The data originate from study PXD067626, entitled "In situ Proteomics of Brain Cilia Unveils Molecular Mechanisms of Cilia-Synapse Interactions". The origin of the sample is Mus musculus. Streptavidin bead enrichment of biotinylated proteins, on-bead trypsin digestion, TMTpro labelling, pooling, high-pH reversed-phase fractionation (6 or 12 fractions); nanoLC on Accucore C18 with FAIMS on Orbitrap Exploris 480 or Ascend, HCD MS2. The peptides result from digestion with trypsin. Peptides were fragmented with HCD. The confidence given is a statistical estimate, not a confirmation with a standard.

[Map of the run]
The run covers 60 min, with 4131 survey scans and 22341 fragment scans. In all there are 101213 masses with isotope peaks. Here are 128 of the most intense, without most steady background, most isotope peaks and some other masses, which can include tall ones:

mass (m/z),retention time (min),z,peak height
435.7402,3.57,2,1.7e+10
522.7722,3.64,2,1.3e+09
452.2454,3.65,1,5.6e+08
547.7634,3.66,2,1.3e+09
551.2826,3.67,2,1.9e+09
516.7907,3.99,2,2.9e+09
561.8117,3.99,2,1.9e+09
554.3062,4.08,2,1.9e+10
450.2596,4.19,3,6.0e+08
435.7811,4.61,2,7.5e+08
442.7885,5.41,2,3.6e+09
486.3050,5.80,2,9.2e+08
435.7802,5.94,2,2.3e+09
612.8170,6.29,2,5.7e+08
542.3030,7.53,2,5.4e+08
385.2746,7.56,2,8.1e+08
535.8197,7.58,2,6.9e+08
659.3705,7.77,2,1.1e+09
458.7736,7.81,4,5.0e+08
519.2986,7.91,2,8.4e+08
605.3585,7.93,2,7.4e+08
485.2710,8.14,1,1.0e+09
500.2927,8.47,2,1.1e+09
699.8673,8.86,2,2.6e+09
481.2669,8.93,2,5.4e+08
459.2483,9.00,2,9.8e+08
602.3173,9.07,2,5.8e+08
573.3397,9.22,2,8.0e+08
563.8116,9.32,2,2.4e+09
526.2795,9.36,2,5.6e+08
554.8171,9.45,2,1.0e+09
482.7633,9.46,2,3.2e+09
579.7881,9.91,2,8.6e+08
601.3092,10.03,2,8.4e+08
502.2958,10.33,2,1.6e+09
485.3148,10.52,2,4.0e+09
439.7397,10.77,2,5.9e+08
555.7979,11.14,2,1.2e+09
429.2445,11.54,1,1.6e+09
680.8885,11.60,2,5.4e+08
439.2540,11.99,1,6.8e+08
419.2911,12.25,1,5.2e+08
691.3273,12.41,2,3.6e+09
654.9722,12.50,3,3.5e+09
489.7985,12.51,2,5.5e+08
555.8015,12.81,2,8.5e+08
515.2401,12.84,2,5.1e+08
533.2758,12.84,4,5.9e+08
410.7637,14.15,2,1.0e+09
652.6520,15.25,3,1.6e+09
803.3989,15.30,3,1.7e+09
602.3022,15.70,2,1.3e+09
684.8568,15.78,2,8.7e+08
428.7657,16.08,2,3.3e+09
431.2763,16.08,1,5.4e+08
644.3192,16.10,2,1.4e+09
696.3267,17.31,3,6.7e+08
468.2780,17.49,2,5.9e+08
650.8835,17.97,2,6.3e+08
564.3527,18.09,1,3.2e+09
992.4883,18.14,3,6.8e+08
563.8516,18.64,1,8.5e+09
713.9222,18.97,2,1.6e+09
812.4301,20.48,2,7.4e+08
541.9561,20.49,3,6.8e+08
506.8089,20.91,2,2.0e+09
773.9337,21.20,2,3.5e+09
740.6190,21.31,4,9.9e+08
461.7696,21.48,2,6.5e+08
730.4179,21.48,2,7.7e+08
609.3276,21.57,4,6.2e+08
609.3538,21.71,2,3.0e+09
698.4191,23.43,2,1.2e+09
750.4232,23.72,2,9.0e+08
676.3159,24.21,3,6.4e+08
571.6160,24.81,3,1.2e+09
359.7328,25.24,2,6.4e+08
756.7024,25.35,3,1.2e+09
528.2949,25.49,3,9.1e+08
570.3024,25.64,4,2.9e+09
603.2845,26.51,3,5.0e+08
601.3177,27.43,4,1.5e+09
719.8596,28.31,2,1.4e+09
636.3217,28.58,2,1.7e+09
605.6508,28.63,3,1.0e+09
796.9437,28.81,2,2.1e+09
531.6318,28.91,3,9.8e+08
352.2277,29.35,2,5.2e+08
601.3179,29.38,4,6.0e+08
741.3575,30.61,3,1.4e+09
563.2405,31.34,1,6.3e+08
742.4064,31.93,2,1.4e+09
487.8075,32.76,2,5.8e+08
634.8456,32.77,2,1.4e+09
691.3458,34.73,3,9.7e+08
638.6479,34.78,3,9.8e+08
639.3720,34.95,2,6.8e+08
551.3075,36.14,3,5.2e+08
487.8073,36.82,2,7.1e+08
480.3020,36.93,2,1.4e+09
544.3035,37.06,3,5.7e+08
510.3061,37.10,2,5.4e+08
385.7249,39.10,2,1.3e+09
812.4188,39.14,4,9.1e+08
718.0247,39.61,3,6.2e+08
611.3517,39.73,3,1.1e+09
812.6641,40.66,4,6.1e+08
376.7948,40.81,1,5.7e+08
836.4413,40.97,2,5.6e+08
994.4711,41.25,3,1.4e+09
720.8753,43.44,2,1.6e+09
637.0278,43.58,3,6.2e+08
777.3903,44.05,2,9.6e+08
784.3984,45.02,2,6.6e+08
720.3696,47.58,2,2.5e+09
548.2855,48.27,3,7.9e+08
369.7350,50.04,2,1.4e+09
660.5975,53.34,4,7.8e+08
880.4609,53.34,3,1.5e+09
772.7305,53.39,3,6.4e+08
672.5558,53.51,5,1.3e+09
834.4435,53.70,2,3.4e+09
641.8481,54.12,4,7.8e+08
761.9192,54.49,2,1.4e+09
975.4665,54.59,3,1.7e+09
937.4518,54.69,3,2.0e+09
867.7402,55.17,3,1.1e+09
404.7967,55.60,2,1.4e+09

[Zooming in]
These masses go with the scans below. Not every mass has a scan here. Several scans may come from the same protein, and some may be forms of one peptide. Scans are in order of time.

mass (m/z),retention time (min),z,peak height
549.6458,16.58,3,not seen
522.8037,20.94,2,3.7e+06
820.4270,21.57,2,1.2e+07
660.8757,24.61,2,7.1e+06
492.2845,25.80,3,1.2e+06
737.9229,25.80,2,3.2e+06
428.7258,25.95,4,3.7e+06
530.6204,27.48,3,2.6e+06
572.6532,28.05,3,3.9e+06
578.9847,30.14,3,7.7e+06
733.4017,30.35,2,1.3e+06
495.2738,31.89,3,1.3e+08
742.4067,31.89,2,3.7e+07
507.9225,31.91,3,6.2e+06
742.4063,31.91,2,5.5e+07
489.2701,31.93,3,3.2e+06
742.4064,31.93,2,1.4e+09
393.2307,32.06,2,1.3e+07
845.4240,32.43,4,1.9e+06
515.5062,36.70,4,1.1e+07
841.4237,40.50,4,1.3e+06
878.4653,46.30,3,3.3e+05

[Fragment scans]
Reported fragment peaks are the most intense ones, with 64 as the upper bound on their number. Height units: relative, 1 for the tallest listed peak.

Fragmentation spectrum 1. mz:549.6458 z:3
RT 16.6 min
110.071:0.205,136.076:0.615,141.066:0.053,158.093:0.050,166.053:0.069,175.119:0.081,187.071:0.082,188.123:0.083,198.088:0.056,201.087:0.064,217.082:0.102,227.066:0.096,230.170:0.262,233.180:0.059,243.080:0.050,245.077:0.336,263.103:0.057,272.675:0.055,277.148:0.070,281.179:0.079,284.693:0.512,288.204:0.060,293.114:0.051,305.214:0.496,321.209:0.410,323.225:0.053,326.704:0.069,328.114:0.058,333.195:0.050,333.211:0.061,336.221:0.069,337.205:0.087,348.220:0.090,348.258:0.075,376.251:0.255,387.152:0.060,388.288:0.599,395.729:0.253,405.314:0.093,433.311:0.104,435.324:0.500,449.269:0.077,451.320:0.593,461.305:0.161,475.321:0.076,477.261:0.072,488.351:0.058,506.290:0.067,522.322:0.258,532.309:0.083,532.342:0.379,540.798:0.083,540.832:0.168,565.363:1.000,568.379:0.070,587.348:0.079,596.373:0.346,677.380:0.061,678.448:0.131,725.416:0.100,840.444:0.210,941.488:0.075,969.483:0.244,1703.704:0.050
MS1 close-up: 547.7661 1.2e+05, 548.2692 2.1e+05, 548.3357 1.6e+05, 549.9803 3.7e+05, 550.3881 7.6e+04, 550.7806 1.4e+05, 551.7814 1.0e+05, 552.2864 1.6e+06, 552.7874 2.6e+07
Fragment ions:
| m/z | ion |
|---|---|
| 451.320 | y1 +K(+304.21) |
| 565.363 | y2 +N |
| 678.448 | y3 +I |
| 596.373 | b2 +K(+304.21)Y |
| 725.416 | b3 +E |
| 840.444 | b4 +D |
| 969.483 | b5 +E |
| 433.311 | y1-H2O |
| 405.314 | a1 |
| 568.379 | a2 |
| 941.488 | a5 |
| 136.076 | Y immonium |
| 305.214 | cleaved tag |
Sequence: K(+304.21)YEDEINK(+304.21)
Probability: 0.90
From: Keratin, type II cytoskeletal 1 (KRT1, P04264, Homo sapiens) (or a close relative), a common contaminant

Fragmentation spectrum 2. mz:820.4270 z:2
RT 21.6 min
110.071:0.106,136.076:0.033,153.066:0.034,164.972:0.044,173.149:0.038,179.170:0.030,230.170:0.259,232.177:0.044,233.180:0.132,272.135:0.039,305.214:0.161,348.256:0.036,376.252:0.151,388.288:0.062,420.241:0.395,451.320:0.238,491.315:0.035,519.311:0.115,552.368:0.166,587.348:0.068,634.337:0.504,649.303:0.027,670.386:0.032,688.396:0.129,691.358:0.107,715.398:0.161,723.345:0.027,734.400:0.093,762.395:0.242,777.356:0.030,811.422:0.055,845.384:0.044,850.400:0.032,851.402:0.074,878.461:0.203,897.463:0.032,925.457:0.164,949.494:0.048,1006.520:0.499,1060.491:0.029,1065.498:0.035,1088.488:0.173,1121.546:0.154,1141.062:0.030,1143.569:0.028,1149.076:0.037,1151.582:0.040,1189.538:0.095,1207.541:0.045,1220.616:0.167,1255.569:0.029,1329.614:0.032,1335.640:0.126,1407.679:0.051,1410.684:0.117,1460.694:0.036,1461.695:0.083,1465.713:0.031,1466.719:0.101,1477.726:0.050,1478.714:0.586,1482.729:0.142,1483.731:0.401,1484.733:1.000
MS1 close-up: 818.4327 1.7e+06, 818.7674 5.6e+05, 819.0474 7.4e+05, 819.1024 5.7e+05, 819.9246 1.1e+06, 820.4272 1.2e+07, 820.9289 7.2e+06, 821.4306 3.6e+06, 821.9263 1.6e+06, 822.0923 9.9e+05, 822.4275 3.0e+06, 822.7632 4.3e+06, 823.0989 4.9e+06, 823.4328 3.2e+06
Fragment ions:
| m/z | ion |
|---|---|
| 451.320 | y1 +K(+304.21) |
| 552.368 | y2 +T |
| 715.398 | y3 +M(+31.99) |
| 878.461 | y4 +Y |
| 949.494 | y5 +A |
| 1006.520 | y6 +G |
| 1121.546 | y7 +D |
| 1220.616 | y8 +V |
| 420.241 | b1 +(+304.21)-D |
| 519.311 | b2 +V |
| 634.337 | b3 +D |
| 691.358 | b4 +G |
| 762.395 | b5 +A |
| 925.457 | b6 +Y |
| 1088.488 | b7 +M(+31.99) |
| 1189.538 | b8 +T |
| 491.315 | a2 |
| 734.400 | a5 |
| 897.463 | a6 |
| 1060.491 | a7 |
| 811.422 | prec-H2O++ |
| 136.076 | Y immonium |
| 305.214 | cleaved tag |
Sequence: (+304.21)-DVDGAYM(+31.99)TK(+304.21)
Probability: 0.90
From: Keratin, type II cytoskeletal 1 (KRT1, P04264, Homo sapiens) (or a close relative), a common contaminant

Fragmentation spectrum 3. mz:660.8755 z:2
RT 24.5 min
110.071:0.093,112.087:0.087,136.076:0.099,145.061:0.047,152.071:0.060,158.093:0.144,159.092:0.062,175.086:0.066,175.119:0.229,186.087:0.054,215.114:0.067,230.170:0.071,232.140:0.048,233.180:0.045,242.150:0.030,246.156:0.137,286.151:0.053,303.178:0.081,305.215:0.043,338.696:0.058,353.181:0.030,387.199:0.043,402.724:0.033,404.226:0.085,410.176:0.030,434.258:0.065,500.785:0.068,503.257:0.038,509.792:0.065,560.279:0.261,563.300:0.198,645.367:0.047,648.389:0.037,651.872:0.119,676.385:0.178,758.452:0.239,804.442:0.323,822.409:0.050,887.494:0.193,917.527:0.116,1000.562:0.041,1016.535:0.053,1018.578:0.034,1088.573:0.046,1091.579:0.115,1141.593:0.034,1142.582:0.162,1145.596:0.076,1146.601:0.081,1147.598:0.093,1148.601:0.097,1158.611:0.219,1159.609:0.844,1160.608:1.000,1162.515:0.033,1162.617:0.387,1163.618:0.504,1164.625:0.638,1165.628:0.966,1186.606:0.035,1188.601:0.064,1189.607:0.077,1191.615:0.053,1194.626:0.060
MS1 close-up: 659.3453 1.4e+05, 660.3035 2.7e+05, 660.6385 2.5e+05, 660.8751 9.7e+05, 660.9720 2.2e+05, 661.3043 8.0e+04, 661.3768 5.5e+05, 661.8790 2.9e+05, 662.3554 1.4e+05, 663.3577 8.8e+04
Fragment ions:
| m/z | ion |
|---|---|
| 175.119 | y1 +R |
| 232.140 | y2 +G |
| 303.178 | y3 +A |
| 404.226 | y4 +T |
| 645.367 | y6 +QI |
| 758.452 | y7 +L |
| 887.494 | y8 +E |
| 434.258 | b1 +(+304.21)-E |
| 563.300 | b2 +E |
| 676.385 | b3 +L |
| 804.442 | b4 +Q |
| 917.527 | b5 +I |
| 1018.578 | b6 +T |
| 158.093 | y1-NH3 |
| 215.114 | y2-NH3 |
| 286.151 | y3-NH3 |
| 387.199 | y4-NH3 |
| 1000.562 | b6-H2O |
| 648.389 | a3 |
| 651.872 | prec-H2O++ |
| 112.087 | R-NH3 immonium |
| 305.215 | cleaved tag |
Sequence: (+304.21)-EELQITAGR
Probability: 0.99
From: Keratin, type II cytoskeletal 1 (KRT1, P04264, Homo sapiens) (or a close relative), a common contaminant

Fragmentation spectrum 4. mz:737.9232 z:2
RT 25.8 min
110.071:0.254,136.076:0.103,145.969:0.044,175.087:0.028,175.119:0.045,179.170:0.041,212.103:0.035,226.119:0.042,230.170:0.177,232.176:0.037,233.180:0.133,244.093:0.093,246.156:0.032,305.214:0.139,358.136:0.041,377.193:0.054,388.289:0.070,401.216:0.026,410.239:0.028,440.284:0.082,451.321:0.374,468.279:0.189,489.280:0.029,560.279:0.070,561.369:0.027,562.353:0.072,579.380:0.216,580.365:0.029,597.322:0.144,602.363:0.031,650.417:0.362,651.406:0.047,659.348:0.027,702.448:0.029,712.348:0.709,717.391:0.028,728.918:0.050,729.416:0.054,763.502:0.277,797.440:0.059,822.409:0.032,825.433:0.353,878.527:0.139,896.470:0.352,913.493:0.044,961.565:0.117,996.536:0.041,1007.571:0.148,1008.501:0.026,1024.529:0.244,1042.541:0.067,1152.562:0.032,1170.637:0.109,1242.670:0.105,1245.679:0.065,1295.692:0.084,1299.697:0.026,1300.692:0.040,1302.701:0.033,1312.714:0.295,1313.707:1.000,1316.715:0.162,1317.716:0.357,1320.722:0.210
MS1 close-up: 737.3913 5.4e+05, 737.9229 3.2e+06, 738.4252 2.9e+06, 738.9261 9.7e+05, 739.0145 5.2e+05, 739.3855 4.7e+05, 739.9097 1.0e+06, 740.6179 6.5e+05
Fragment ions:
| m/z | ion |
|---|---|
| 451.321 | y1 +K(+304.21) |
| 579.380 | y2 +Q |
| 650.417 | y3 +A |
| 763.502 | y4 +I |
| 878.527 | y5 +D |
| 1007.571 | y6 +E |
| 468.279 | b1 +(+304.21)-Y |
| 597.322 | b2 +E |
| 712.348 | b3 +D |
| 825.433 | b4 +I |
| 896.470 | b5 +A |
| 1024.529 | b6 +Q |
| 561.369 | y2-H2O |
| 562.353 | y2-NH3 |
| 440.284 | a1 |
| 797.440 | a4 |
| 996.536 | a6 |
| 728.918 | prec-H2O++ |
| 729.416 | prec-NH3++ |
| 136.076 | Y immonium |
| 305.214 | cleaved tag |
Sequence: (+304.21)-YEDIAQK(+304.21)
Probability: 0.99
From: Keratin, type II cytoskeletal 1 (KRT1, P04264, Homo sapiens) (or a close relative), a common contaminant

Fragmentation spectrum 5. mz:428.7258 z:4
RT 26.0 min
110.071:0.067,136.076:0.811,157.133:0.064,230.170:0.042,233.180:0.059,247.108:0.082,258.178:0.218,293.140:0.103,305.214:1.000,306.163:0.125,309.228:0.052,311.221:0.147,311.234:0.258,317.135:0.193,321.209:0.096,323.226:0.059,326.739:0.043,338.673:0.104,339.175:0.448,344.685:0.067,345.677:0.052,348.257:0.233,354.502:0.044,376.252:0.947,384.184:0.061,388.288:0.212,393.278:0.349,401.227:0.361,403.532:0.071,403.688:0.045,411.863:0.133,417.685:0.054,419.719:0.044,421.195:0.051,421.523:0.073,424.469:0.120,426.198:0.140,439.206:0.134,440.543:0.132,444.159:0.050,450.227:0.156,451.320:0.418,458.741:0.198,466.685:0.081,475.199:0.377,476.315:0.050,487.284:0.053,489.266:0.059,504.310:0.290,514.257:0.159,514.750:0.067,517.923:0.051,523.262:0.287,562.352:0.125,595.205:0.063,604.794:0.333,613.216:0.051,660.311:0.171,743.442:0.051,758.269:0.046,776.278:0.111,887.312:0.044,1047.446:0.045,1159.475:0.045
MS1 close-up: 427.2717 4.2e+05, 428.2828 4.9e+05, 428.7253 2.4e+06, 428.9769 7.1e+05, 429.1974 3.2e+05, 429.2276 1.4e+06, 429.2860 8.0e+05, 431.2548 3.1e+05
Fragment ions: nothing assigned
Sequence: unassigned

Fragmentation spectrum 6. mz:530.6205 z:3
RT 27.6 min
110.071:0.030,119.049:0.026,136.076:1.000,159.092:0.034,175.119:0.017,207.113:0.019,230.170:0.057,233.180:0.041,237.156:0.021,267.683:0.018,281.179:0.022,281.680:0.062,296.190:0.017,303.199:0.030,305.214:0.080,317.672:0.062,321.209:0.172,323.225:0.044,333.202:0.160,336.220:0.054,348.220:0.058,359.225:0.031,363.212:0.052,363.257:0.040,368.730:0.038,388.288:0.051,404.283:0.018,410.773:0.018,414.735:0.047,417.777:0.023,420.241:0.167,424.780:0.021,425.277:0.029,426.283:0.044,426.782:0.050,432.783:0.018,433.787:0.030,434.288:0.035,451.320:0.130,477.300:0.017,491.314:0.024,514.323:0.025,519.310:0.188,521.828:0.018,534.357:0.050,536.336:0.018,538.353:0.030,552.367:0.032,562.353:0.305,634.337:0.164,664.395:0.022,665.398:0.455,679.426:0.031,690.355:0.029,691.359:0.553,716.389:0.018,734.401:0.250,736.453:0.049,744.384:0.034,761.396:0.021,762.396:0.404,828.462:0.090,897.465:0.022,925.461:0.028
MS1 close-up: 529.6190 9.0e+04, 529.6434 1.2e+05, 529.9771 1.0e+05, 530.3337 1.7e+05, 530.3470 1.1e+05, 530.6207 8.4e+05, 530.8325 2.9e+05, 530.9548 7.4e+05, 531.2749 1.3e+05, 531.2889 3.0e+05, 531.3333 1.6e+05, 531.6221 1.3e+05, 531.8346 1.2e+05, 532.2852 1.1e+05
Compared with scan 2, this peptide measures about 50.00 Da lighter. The peaks in common include that scan's b1, b2, b3, b4, b5, b6 and y1. Shifted by that mass: that scan's y3 to 665.398, y4 to 828.462.
Fragment ions:
| m/z | ion |
|---|---|
| 451.320 | y1 +K(+304.21) |
| 534.357 | y2 +T(-18.01) |
| 267.683 | y2++ |
| 665.398 | y3 +M |
| 333.202 | y3++ |
| 828.462 | y4 +Y |
| 414.735 | y4++ |
| 420.241 | b1 +(+304.21)-D |
| 519.310 | b2 +V |
| 634.337 | b3 +D |
| 691.359 | b4 +G |
| 762.396 | b5 +A |
| 925.461 | b6 +Y |
| 744.384 | b5-H2O |
| 491.314 | a2 |
| 734.401 | a5 |
| 897.465 | a6 |
| 136.076 | Y immonium |
| 305.214 | cleaved tag |
Sequence: (+304.21)-DVDGAYMT(-18.01)K(+304.21)
Probability: 0.85
From: Keratin, type II cytoskeletal 1 (KRT1, P04264, Homo sapiens) (or a close relative), a common contaminant

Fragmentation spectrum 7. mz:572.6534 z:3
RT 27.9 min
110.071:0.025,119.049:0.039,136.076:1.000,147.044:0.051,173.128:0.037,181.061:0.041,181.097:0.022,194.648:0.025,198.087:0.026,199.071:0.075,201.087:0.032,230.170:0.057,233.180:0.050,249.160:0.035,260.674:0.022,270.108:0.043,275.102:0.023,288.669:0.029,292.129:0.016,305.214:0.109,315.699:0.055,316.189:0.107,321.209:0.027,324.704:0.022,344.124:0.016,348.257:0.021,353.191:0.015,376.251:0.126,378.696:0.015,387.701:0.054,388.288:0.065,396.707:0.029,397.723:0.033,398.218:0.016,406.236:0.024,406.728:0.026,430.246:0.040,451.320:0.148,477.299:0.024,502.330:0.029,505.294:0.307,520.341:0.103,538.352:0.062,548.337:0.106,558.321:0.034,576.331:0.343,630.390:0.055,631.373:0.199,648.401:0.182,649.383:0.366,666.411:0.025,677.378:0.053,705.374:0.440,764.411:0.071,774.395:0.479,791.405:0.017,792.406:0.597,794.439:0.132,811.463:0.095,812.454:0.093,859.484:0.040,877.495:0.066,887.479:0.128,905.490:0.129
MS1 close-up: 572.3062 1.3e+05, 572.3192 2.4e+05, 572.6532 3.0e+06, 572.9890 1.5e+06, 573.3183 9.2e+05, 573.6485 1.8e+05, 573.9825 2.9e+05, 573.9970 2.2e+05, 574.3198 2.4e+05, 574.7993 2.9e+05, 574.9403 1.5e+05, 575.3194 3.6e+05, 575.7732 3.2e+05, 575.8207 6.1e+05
Fragment ions: nothing assigned
Sequence: unknown

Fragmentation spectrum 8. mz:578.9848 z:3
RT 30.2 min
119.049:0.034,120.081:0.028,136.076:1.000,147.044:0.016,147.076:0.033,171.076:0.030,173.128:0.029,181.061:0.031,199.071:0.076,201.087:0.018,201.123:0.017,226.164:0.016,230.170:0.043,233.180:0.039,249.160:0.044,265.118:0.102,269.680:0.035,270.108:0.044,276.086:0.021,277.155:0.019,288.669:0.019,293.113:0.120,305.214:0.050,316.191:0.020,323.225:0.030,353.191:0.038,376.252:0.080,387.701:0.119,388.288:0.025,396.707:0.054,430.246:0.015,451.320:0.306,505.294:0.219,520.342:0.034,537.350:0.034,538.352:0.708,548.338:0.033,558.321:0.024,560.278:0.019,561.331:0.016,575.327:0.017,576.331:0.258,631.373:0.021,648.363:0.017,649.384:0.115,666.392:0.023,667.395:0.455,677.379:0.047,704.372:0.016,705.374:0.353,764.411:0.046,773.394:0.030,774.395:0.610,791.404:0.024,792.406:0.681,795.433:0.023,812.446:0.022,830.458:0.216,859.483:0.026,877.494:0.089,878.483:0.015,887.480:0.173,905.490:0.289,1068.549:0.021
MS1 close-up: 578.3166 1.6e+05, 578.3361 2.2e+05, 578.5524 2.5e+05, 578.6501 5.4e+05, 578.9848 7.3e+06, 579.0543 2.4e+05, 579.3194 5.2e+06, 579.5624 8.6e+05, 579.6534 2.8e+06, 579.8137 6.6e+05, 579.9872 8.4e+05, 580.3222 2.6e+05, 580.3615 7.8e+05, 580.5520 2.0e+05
Fragment ions:
| m/z | ion |
|---|---|
| 451.320 | y1 +K(+304.21) |
| 226.164 | y1++ |
| 538.352 | y2 +S |
| 269.680 | y2++ |
| 667.395 | y3 +Q(+0.98) |
| 830.458 | y4 +Y |
| 376.252 | b1 +(+304.21)-A |
| 505.294 | b2 +E |
| 576.331 | b3 +A |
| 705.374 | b4 +E |
| 792.406 | b5 +S |
| 905.490 | b6 +L |
| 1068.549 | b7 +Y |
| 520.342 | y2-H2O |
| 649.384 | y3-H2O |
| 812.446 | y4-H2O |
| 558.321 | b3-H2O |
| 774.395 | b5-H2O |
| 887.480 | b6-H2O |
| 548.338 | a3 |
| 677.379 | a4 |
| 764.411 | a5 |
| 877.494 | a6 |
| 173.128 | internal SL-CO |
| 201.087 | internal EA |
| 201.123 | internal SL |
| 249.160 | internal LY-CO |
| 265.118 | internal YQ(+0.98)-CO |
| 277.155 | internal LY |
| 293.113 | internal YQ(+0.98) |
| 136.076 | Y immonium |
| 305.214 | cleaved tag |
Sequence: (+304.21)-AEAESLYQ(+0.98)SK(+304.21)
Probability: 0.99
From: Keratin, type II cytoskeletal 1 (KRT1, P04264, Homo sapiens) (or a close relative), a common contaminant

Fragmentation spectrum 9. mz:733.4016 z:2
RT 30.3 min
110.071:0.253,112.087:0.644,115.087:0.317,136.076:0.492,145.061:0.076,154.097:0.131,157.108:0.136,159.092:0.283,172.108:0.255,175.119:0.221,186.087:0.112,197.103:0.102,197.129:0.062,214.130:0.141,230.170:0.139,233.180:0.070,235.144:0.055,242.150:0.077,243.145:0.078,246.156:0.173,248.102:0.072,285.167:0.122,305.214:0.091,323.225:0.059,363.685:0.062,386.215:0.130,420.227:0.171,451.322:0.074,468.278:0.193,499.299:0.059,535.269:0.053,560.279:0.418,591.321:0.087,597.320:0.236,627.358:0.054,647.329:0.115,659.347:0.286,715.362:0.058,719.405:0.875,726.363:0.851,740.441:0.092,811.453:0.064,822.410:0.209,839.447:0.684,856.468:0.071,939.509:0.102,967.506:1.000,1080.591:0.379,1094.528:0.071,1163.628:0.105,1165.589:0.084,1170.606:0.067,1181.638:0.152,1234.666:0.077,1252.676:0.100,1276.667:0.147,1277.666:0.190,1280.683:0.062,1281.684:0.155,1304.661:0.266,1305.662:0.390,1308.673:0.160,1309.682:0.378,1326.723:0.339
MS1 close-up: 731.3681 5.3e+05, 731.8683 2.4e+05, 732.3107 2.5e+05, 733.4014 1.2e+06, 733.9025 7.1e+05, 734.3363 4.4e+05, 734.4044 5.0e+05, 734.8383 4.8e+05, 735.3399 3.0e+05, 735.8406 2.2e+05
Fragment ions: nothing assigned
Sequence: none found

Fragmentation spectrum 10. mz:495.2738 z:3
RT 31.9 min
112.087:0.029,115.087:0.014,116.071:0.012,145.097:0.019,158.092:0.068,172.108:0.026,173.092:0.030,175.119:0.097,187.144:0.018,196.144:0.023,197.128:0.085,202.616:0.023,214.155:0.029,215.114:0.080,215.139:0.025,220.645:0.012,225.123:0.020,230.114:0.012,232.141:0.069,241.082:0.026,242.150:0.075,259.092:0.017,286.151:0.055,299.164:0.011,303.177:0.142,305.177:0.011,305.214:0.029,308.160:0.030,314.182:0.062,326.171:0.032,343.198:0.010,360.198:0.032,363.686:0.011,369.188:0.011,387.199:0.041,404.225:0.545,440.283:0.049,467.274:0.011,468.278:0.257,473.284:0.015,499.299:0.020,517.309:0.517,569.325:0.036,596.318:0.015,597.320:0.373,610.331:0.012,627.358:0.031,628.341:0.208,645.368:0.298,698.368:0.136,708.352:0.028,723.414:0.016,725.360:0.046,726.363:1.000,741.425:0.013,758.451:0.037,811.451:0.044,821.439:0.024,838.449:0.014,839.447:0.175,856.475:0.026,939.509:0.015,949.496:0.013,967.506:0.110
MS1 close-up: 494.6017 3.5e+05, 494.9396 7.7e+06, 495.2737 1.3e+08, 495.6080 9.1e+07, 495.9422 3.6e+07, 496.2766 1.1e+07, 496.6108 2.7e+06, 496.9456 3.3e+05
Compared with scan 3, this peptide measures about 163.06 Da heavier. Shared peaks include that scan's y1, y2, y3, y4, y6 and y7. Shifted by that mass: that scan's b1 to 597.320 (b2 here), b2 to 726.363 (b3 here), b3 to 839.447 (b4 here), b4 to 967.506 (b5 here).
Fragment ions:
| m/z | ion |
|---|---|
| 175.119 | y1 +R |
| 232.141 | y2 +G |
| 303.177 | y3 +A |
| 404.225 | y4 +T |
| 202.616 | y4++ |
| 517.309 | y5 +I |
| 645.368 | y6 +Q |
| 758.451 | y7 +L |
| 468.278 | b1 +(+304.21)-Y |
| 597.320 | b2 +E |
| 726.363 | b3 +E |
| 839.447 | b4 +L |
| 967.506 | b5 +Q |
| 158.092 | y1-NH3 |
| 215.114 | y2-NH3 |
| 286.151 | y3-NH3 |
| 387.199 | y4-NH3 |
| 499.299 | y5-H2O |
| 627.358 | y6-H2O |
| 628.341 | y6-NH3 |
| 314.182 | y6-H2O++ |
| 741.425 | y7-NH3 |
| 708.352 | b3-H2O |
| 821.439 | b4-H2O |
| 949.496 | b5-H2O |
| 440.283 | a1 |
| 569.325 | a2 |
| 698.368 | a3 |
| 811.451 | a4 |
| 939.509 | a5 |
| 145.097 | internal TA-CO |
| 173.092 | internal TA |
| 187.144 | internal IT-CO |
| 197.128 | internal IT-H2O |
| 214.155 | internal LQ-CO |
| 215.139 | internal IT |
| 230.114 | internal TAG |
| 241.082 | internal EE-H2O |
| 242.150 | internal LQ |
| 259.092 | internal EE |
| 343.198 | internal QIT |
| 112.087 | R-NH3 immonium |
| 305.214 | cleaved tag |
Sequence: (+304.21)-YEELQITAGR
Probability: 0.99
From: Keratin, type II cytoskeletal 1 (KRT1, P04264, Homo sapiens) (or a close relative), a common contaminant

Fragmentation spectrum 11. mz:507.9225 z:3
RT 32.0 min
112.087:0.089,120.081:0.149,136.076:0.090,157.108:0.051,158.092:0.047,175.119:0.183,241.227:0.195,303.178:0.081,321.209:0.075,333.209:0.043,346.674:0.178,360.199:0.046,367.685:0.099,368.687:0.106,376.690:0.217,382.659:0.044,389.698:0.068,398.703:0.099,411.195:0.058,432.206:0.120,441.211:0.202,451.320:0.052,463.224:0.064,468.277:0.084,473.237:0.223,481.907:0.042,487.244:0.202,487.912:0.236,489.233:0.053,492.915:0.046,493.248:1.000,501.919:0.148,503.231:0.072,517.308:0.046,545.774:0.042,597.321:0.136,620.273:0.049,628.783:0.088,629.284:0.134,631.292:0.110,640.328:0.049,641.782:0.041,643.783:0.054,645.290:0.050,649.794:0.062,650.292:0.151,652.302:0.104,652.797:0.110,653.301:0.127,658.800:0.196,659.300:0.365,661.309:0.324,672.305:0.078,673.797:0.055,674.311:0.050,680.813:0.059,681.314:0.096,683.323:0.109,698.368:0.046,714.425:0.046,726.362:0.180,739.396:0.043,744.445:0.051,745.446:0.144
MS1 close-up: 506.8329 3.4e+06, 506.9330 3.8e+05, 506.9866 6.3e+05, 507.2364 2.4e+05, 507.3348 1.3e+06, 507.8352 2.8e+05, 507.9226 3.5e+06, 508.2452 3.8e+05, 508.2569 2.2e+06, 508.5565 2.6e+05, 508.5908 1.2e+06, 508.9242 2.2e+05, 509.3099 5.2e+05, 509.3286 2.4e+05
Fragment ions: nothing assigned
Sequence: not identified

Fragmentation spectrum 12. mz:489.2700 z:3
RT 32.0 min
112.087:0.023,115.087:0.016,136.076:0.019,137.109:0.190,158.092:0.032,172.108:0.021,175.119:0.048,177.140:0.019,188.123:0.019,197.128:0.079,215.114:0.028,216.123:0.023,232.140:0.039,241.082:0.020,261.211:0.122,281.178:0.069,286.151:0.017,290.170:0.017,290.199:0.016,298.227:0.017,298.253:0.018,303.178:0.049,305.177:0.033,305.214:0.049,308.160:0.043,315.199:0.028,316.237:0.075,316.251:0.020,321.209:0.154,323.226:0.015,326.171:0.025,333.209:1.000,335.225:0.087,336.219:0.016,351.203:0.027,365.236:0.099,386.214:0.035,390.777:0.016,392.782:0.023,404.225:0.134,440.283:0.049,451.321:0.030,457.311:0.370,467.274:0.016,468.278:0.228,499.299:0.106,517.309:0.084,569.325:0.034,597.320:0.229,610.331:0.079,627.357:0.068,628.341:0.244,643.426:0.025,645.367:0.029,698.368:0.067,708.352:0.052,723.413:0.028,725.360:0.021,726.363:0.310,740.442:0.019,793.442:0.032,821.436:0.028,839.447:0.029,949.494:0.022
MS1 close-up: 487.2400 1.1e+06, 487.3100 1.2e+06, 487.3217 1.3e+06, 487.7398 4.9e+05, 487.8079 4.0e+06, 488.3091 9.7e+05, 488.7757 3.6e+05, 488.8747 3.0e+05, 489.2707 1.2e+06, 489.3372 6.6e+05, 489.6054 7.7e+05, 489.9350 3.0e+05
Fragment ions: nothing assigned
Sequence: none found

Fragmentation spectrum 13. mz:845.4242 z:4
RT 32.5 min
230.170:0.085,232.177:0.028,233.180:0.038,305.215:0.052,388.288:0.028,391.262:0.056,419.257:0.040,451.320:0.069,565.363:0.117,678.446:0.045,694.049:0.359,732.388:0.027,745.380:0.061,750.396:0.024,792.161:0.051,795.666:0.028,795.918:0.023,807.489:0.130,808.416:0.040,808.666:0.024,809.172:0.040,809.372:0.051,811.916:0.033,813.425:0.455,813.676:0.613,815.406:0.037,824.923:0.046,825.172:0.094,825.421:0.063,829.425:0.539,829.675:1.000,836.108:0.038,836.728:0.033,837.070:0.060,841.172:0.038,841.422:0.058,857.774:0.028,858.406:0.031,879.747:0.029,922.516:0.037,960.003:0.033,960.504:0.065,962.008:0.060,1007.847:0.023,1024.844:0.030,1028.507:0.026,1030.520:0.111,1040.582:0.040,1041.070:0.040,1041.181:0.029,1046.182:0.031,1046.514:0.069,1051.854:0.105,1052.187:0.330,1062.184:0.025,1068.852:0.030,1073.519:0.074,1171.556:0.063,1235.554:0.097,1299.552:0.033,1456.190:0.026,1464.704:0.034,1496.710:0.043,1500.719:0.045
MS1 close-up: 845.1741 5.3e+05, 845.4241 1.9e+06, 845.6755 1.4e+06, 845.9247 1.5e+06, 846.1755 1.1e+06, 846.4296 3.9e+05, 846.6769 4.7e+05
Against scan 1, the neutral mass is about 1731.75 Da heavier. Recurring here: scan 1's y1, y2 and y3.
Fragment ions:
| m/z | ion |
|---|---|
| 451.320 | y1 +K(+304.21) |
| 565.363 | y2 +N |
| 678.446 | y3 +I |
| 807.489 | y4 +E |
| 922.516 | y5 +D |
| 694.049 | y11+++ |
| 732.388 | y12+++ +D |
| 419.257 | b1 +(+304.21)-N |
| 809.372 | b4 +M(+15.99)QD |
| 1299.552 | b8 |
| 745.380 | b4-CH4SO |
| 1235.554 | b8-CH4SO |
| 391.262 | a1 |
| 829.425 | prec-CH4SO++++ |
| 841.172 | prec-NH3++++ |
| 305.215 | cleaved tag |
| 829.675 | prec-CH4SO++++ isotope |
| 841.422 | prec-NH3++++ isotope |
Sequence: (+304.21)-NM(+15.99)QDM(+15.99)VEDYRNK(+304.21)YEDEINK(+304.21)
Probability: 0.99
From: Keratin, type II cytoskeletal 1 (KRT1, P04264, Homo sapiens) (or a close relative), a common contaminant

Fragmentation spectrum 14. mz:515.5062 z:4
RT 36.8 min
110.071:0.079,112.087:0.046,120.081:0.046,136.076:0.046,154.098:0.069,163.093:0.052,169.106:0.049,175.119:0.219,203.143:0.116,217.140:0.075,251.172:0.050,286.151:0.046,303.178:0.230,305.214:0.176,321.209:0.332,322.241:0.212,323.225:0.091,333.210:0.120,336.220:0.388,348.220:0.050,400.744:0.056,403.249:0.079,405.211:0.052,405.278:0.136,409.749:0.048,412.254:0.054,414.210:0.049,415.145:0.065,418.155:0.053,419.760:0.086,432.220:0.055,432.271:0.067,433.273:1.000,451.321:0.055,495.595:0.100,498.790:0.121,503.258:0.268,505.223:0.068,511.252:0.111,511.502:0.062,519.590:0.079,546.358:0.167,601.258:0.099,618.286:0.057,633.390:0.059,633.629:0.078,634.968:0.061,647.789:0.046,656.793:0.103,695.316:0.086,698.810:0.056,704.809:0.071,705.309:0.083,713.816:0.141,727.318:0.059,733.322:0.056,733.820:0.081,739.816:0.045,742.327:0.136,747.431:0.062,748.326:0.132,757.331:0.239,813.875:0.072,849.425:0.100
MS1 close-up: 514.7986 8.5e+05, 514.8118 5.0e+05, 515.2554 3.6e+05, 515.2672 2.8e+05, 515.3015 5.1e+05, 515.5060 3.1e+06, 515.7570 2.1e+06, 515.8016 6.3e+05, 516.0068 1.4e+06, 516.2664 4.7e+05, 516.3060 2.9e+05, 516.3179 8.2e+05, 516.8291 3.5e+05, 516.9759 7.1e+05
Fragment ions: nothing assigned
Sequence: not identified

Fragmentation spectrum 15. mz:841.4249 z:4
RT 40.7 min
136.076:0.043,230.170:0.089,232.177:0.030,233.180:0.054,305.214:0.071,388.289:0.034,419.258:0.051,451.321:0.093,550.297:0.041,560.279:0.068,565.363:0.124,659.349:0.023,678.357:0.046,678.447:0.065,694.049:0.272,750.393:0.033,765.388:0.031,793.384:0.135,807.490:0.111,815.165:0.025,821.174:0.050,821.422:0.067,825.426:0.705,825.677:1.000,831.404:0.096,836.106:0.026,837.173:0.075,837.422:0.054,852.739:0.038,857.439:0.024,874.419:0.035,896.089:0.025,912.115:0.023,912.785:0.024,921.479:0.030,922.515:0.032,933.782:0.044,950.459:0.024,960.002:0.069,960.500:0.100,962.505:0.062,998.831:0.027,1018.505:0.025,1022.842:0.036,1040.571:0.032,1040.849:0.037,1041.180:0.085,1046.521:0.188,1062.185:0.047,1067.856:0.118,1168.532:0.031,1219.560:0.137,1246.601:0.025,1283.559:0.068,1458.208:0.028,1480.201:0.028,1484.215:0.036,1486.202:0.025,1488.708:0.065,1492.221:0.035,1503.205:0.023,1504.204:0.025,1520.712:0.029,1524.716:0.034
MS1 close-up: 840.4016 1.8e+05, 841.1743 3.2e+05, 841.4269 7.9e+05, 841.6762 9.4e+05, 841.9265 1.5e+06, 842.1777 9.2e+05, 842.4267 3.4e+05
Compared with scan 13, this peptide measures about 16.00 Da lighter. Shared peaks include scan 13's b1, y1, y2, y3, y4, y5 and y11+++. Moved by the same mass: scan 13's b4 to 793.384, b8 to 1283.559.
Fragment ions:
| m/z | ion |
|---|---|
| 451.321 | y1 +K(+304.21) |
| 565.363 | y2 +N |
| 678.447 | y3 +I |
| 807.490 | y4 +E |
| 922.515 | y5 +D |
| 1040.571 | y11++ |
| 694.049 | y11+++ |
| 857.439 | y15+++ |
| 419.258 | b1 +(+304.21)-N |
| 550.297 | b2 +M |
| 678.357 | b3 +Q |
| 793.384 | b4 +D |
| 1168.532 | b7 +M(+15.99)VE |
| 1283.559 | b8 +D |
| 852.739 | b15+++ |
| 1219.560 | b8-CH4SO |
| 765.388 | a4 |
| 825.426 | prec-CH4SO++++ |
| 837.173 | prec-NH3++++ |
| 136.076 | Y immonium |
| 305.214 | cleaved tag |
| 825.677 | prec-CH4SO++++ isotope |
| 837.422 | prec-NH3++++ isotope |
Sequence: (+304.21)-NMQDM(+15.99)VEDYRNK(+304.21)YEDEINK(+304.21)
Probability: 0.99
From: Keratin, type II cytoskeletal 1 (KRT1, P04264, Homo sapiens) (or a close relative), a common contaminant

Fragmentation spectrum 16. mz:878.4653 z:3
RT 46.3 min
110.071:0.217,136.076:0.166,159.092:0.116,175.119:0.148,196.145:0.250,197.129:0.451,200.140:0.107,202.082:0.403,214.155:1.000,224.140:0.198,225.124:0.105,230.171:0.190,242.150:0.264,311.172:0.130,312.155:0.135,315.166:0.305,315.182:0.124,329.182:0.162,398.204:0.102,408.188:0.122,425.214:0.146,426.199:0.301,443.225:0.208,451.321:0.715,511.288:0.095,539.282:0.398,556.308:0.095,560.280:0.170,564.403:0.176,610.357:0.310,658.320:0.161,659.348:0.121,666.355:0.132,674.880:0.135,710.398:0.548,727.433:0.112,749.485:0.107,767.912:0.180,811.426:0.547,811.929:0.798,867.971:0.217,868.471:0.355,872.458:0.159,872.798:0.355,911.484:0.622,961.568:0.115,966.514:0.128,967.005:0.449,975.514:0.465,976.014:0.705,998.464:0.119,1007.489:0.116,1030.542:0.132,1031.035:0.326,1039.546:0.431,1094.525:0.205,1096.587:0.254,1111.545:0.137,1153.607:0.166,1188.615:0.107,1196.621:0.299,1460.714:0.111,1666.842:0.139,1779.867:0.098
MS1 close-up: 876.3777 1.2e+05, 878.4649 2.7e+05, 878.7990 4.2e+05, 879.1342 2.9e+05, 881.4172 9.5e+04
Fragment ions:
| m/z | ion |
|---|---|
| 451.321 | y1 +K(+304.21) |
| 564.403 | y2 +L |
| 749.485 | y4 +NA |
| 610.357 | y8++ |
| 674.880 | y9++ +E |
| 710.398 | y10++ +A |
| 767.912 | y11++ +D |
| 811.426 | y12++ +S |
| 867.971 | y13++ +I |
| 911.484 | y14++ +S |
| 975.514 | y15++ +Q |
| 1039.546 | y16++ +Q |
| 1196.621 | y19++ +SNL |
| 242.150 | b2 +QI |
| 329.182 | b3 +S |
| 443.225 | b4 +N |
| 556.308 | b5 +L |
| 966.514 | y15-H2O++ |
| 967.005 | y15-NH3++ |
| 1030.542 | y16-H2O++ |
| 1031.035 | y16-NH3++ |
| 224.140 | b2-H2O |
| 225.124 | b2-NH3 |
| 311.172 | b3-H2O |
| 312.155 | b3-NH3 |
| 425.214 | b4-H2O |
| 426.199 | b4-NH3 |
| 539.282 | b5-NH3 |
| 666.355 | b6-H2O |
| 214.155 | a2 |
| 872.458 | prec-H2O+++ |
| 872.798 | prec-NH3+++ |
| 202.082 | internal SN |
| 315.166 | internal ISN |
| 811.929 | y12++ isotope |
| 868.471 | y13++ isotope |
| 976.014 | y15++ isotope |
Sequence: QISNLQQSISDAEQRGENALK(+304.21)
Probability: 0.99
From: Keratin, type II cytoskeletal 1 (KRT1, P04264, Homo sapiens) (or a close relative), a common contaminant

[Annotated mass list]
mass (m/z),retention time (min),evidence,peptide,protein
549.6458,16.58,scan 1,K(+304.21)YEDEINK(+304.21),"KRT1 of Homo sapiens (or a close relative), a contaminant"
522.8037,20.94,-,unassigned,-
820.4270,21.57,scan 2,(+304.21)-DVDGAYM(+31.99)TK(+304.21),"KRT1 of Homo sapiens (or a close relative), a contaminant"
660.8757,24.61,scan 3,(+304.21)-EELQITAGR,"KRT1 of Homo sapiens (or a close relative), a contaminant"
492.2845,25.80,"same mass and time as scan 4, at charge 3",(+304.21)-YEDIAQK(+304.21),"KRT1 of Homo sapiens (or a close relative), a contaminant"
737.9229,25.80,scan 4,(+304.21)-YEDIAQK(+304.21),"KRT1 of Homo sapiens (or a close relative), a contaminant"
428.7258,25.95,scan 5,unassigned,-
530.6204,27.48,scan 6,(+304.21)-DVDGAYMT(-18.01)K(+304.21),"KRT1 of Homo sapiens (or a close relative), a contaminant"
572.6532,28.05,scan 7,unassigned,-
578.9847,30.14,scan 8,(+304.21)-AEAESLYQ(+0.98)SK(+304.21),"KRT1 of Homo sapiens (or a close relative), a contaminant"
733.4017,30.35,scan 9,unassigned,-
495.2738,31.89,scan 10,(+304.21)-YEELQITAGR,"KRT1 of Homo sapiens (or a close relative), a contaminant"
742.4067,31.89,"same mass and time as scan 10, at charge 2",(+304.21)-YEELQITAGR,"KRT1 of Homo sapiens (or a close relative), a contaminant"
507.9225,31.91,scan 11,unassigned,-
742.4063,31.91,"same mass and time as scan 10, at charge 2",(+304.21)-YEELQITAGR,"KRT1 of Homo sapiens (or a close relative), a contaminant"
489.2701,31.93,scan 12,unassigned,-
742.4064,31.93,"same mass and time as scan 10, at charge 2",(+304.21)-YEELQITAGR,"KRT1 of Homo sapiens (or a close relative), a contaminant"
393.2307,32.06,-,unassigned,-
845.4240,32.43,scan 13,(+304.21)-NM(+15.99)QDM(+15.99)VEDYRNK(+304.21)YEDEINK(+304.21),"KRT1 of Homo sapiens (or a close relative), a contaminant"
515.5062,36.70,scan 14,unassigned,-
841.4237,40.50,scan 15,(+304.21)-NMQDM(+15.99)VEDYRNK(+304.21)YEDEINK(+304.21),"KRT1 of Homo sapiens (or a close relative), a contaminant"
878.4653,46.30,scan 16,QISNLQQSISDAEQRGENALK(+304.21),"KRT1 of Homo sapiens (or a close relative), a contaminant"

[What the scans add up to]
- Scans 1, 2, 3, 4, 6, 8, 10, 13, 15 and 16: 8 peptides of Keratin, type II cytoskeletal 1 (KRT1, P04264, Homo sapiens), a common contaminant. These scans cover residues 258-276, 290-298, 358-364, 367-386 and 418-438 of its 644 residues. 1 of the peptides could also come from a close relative.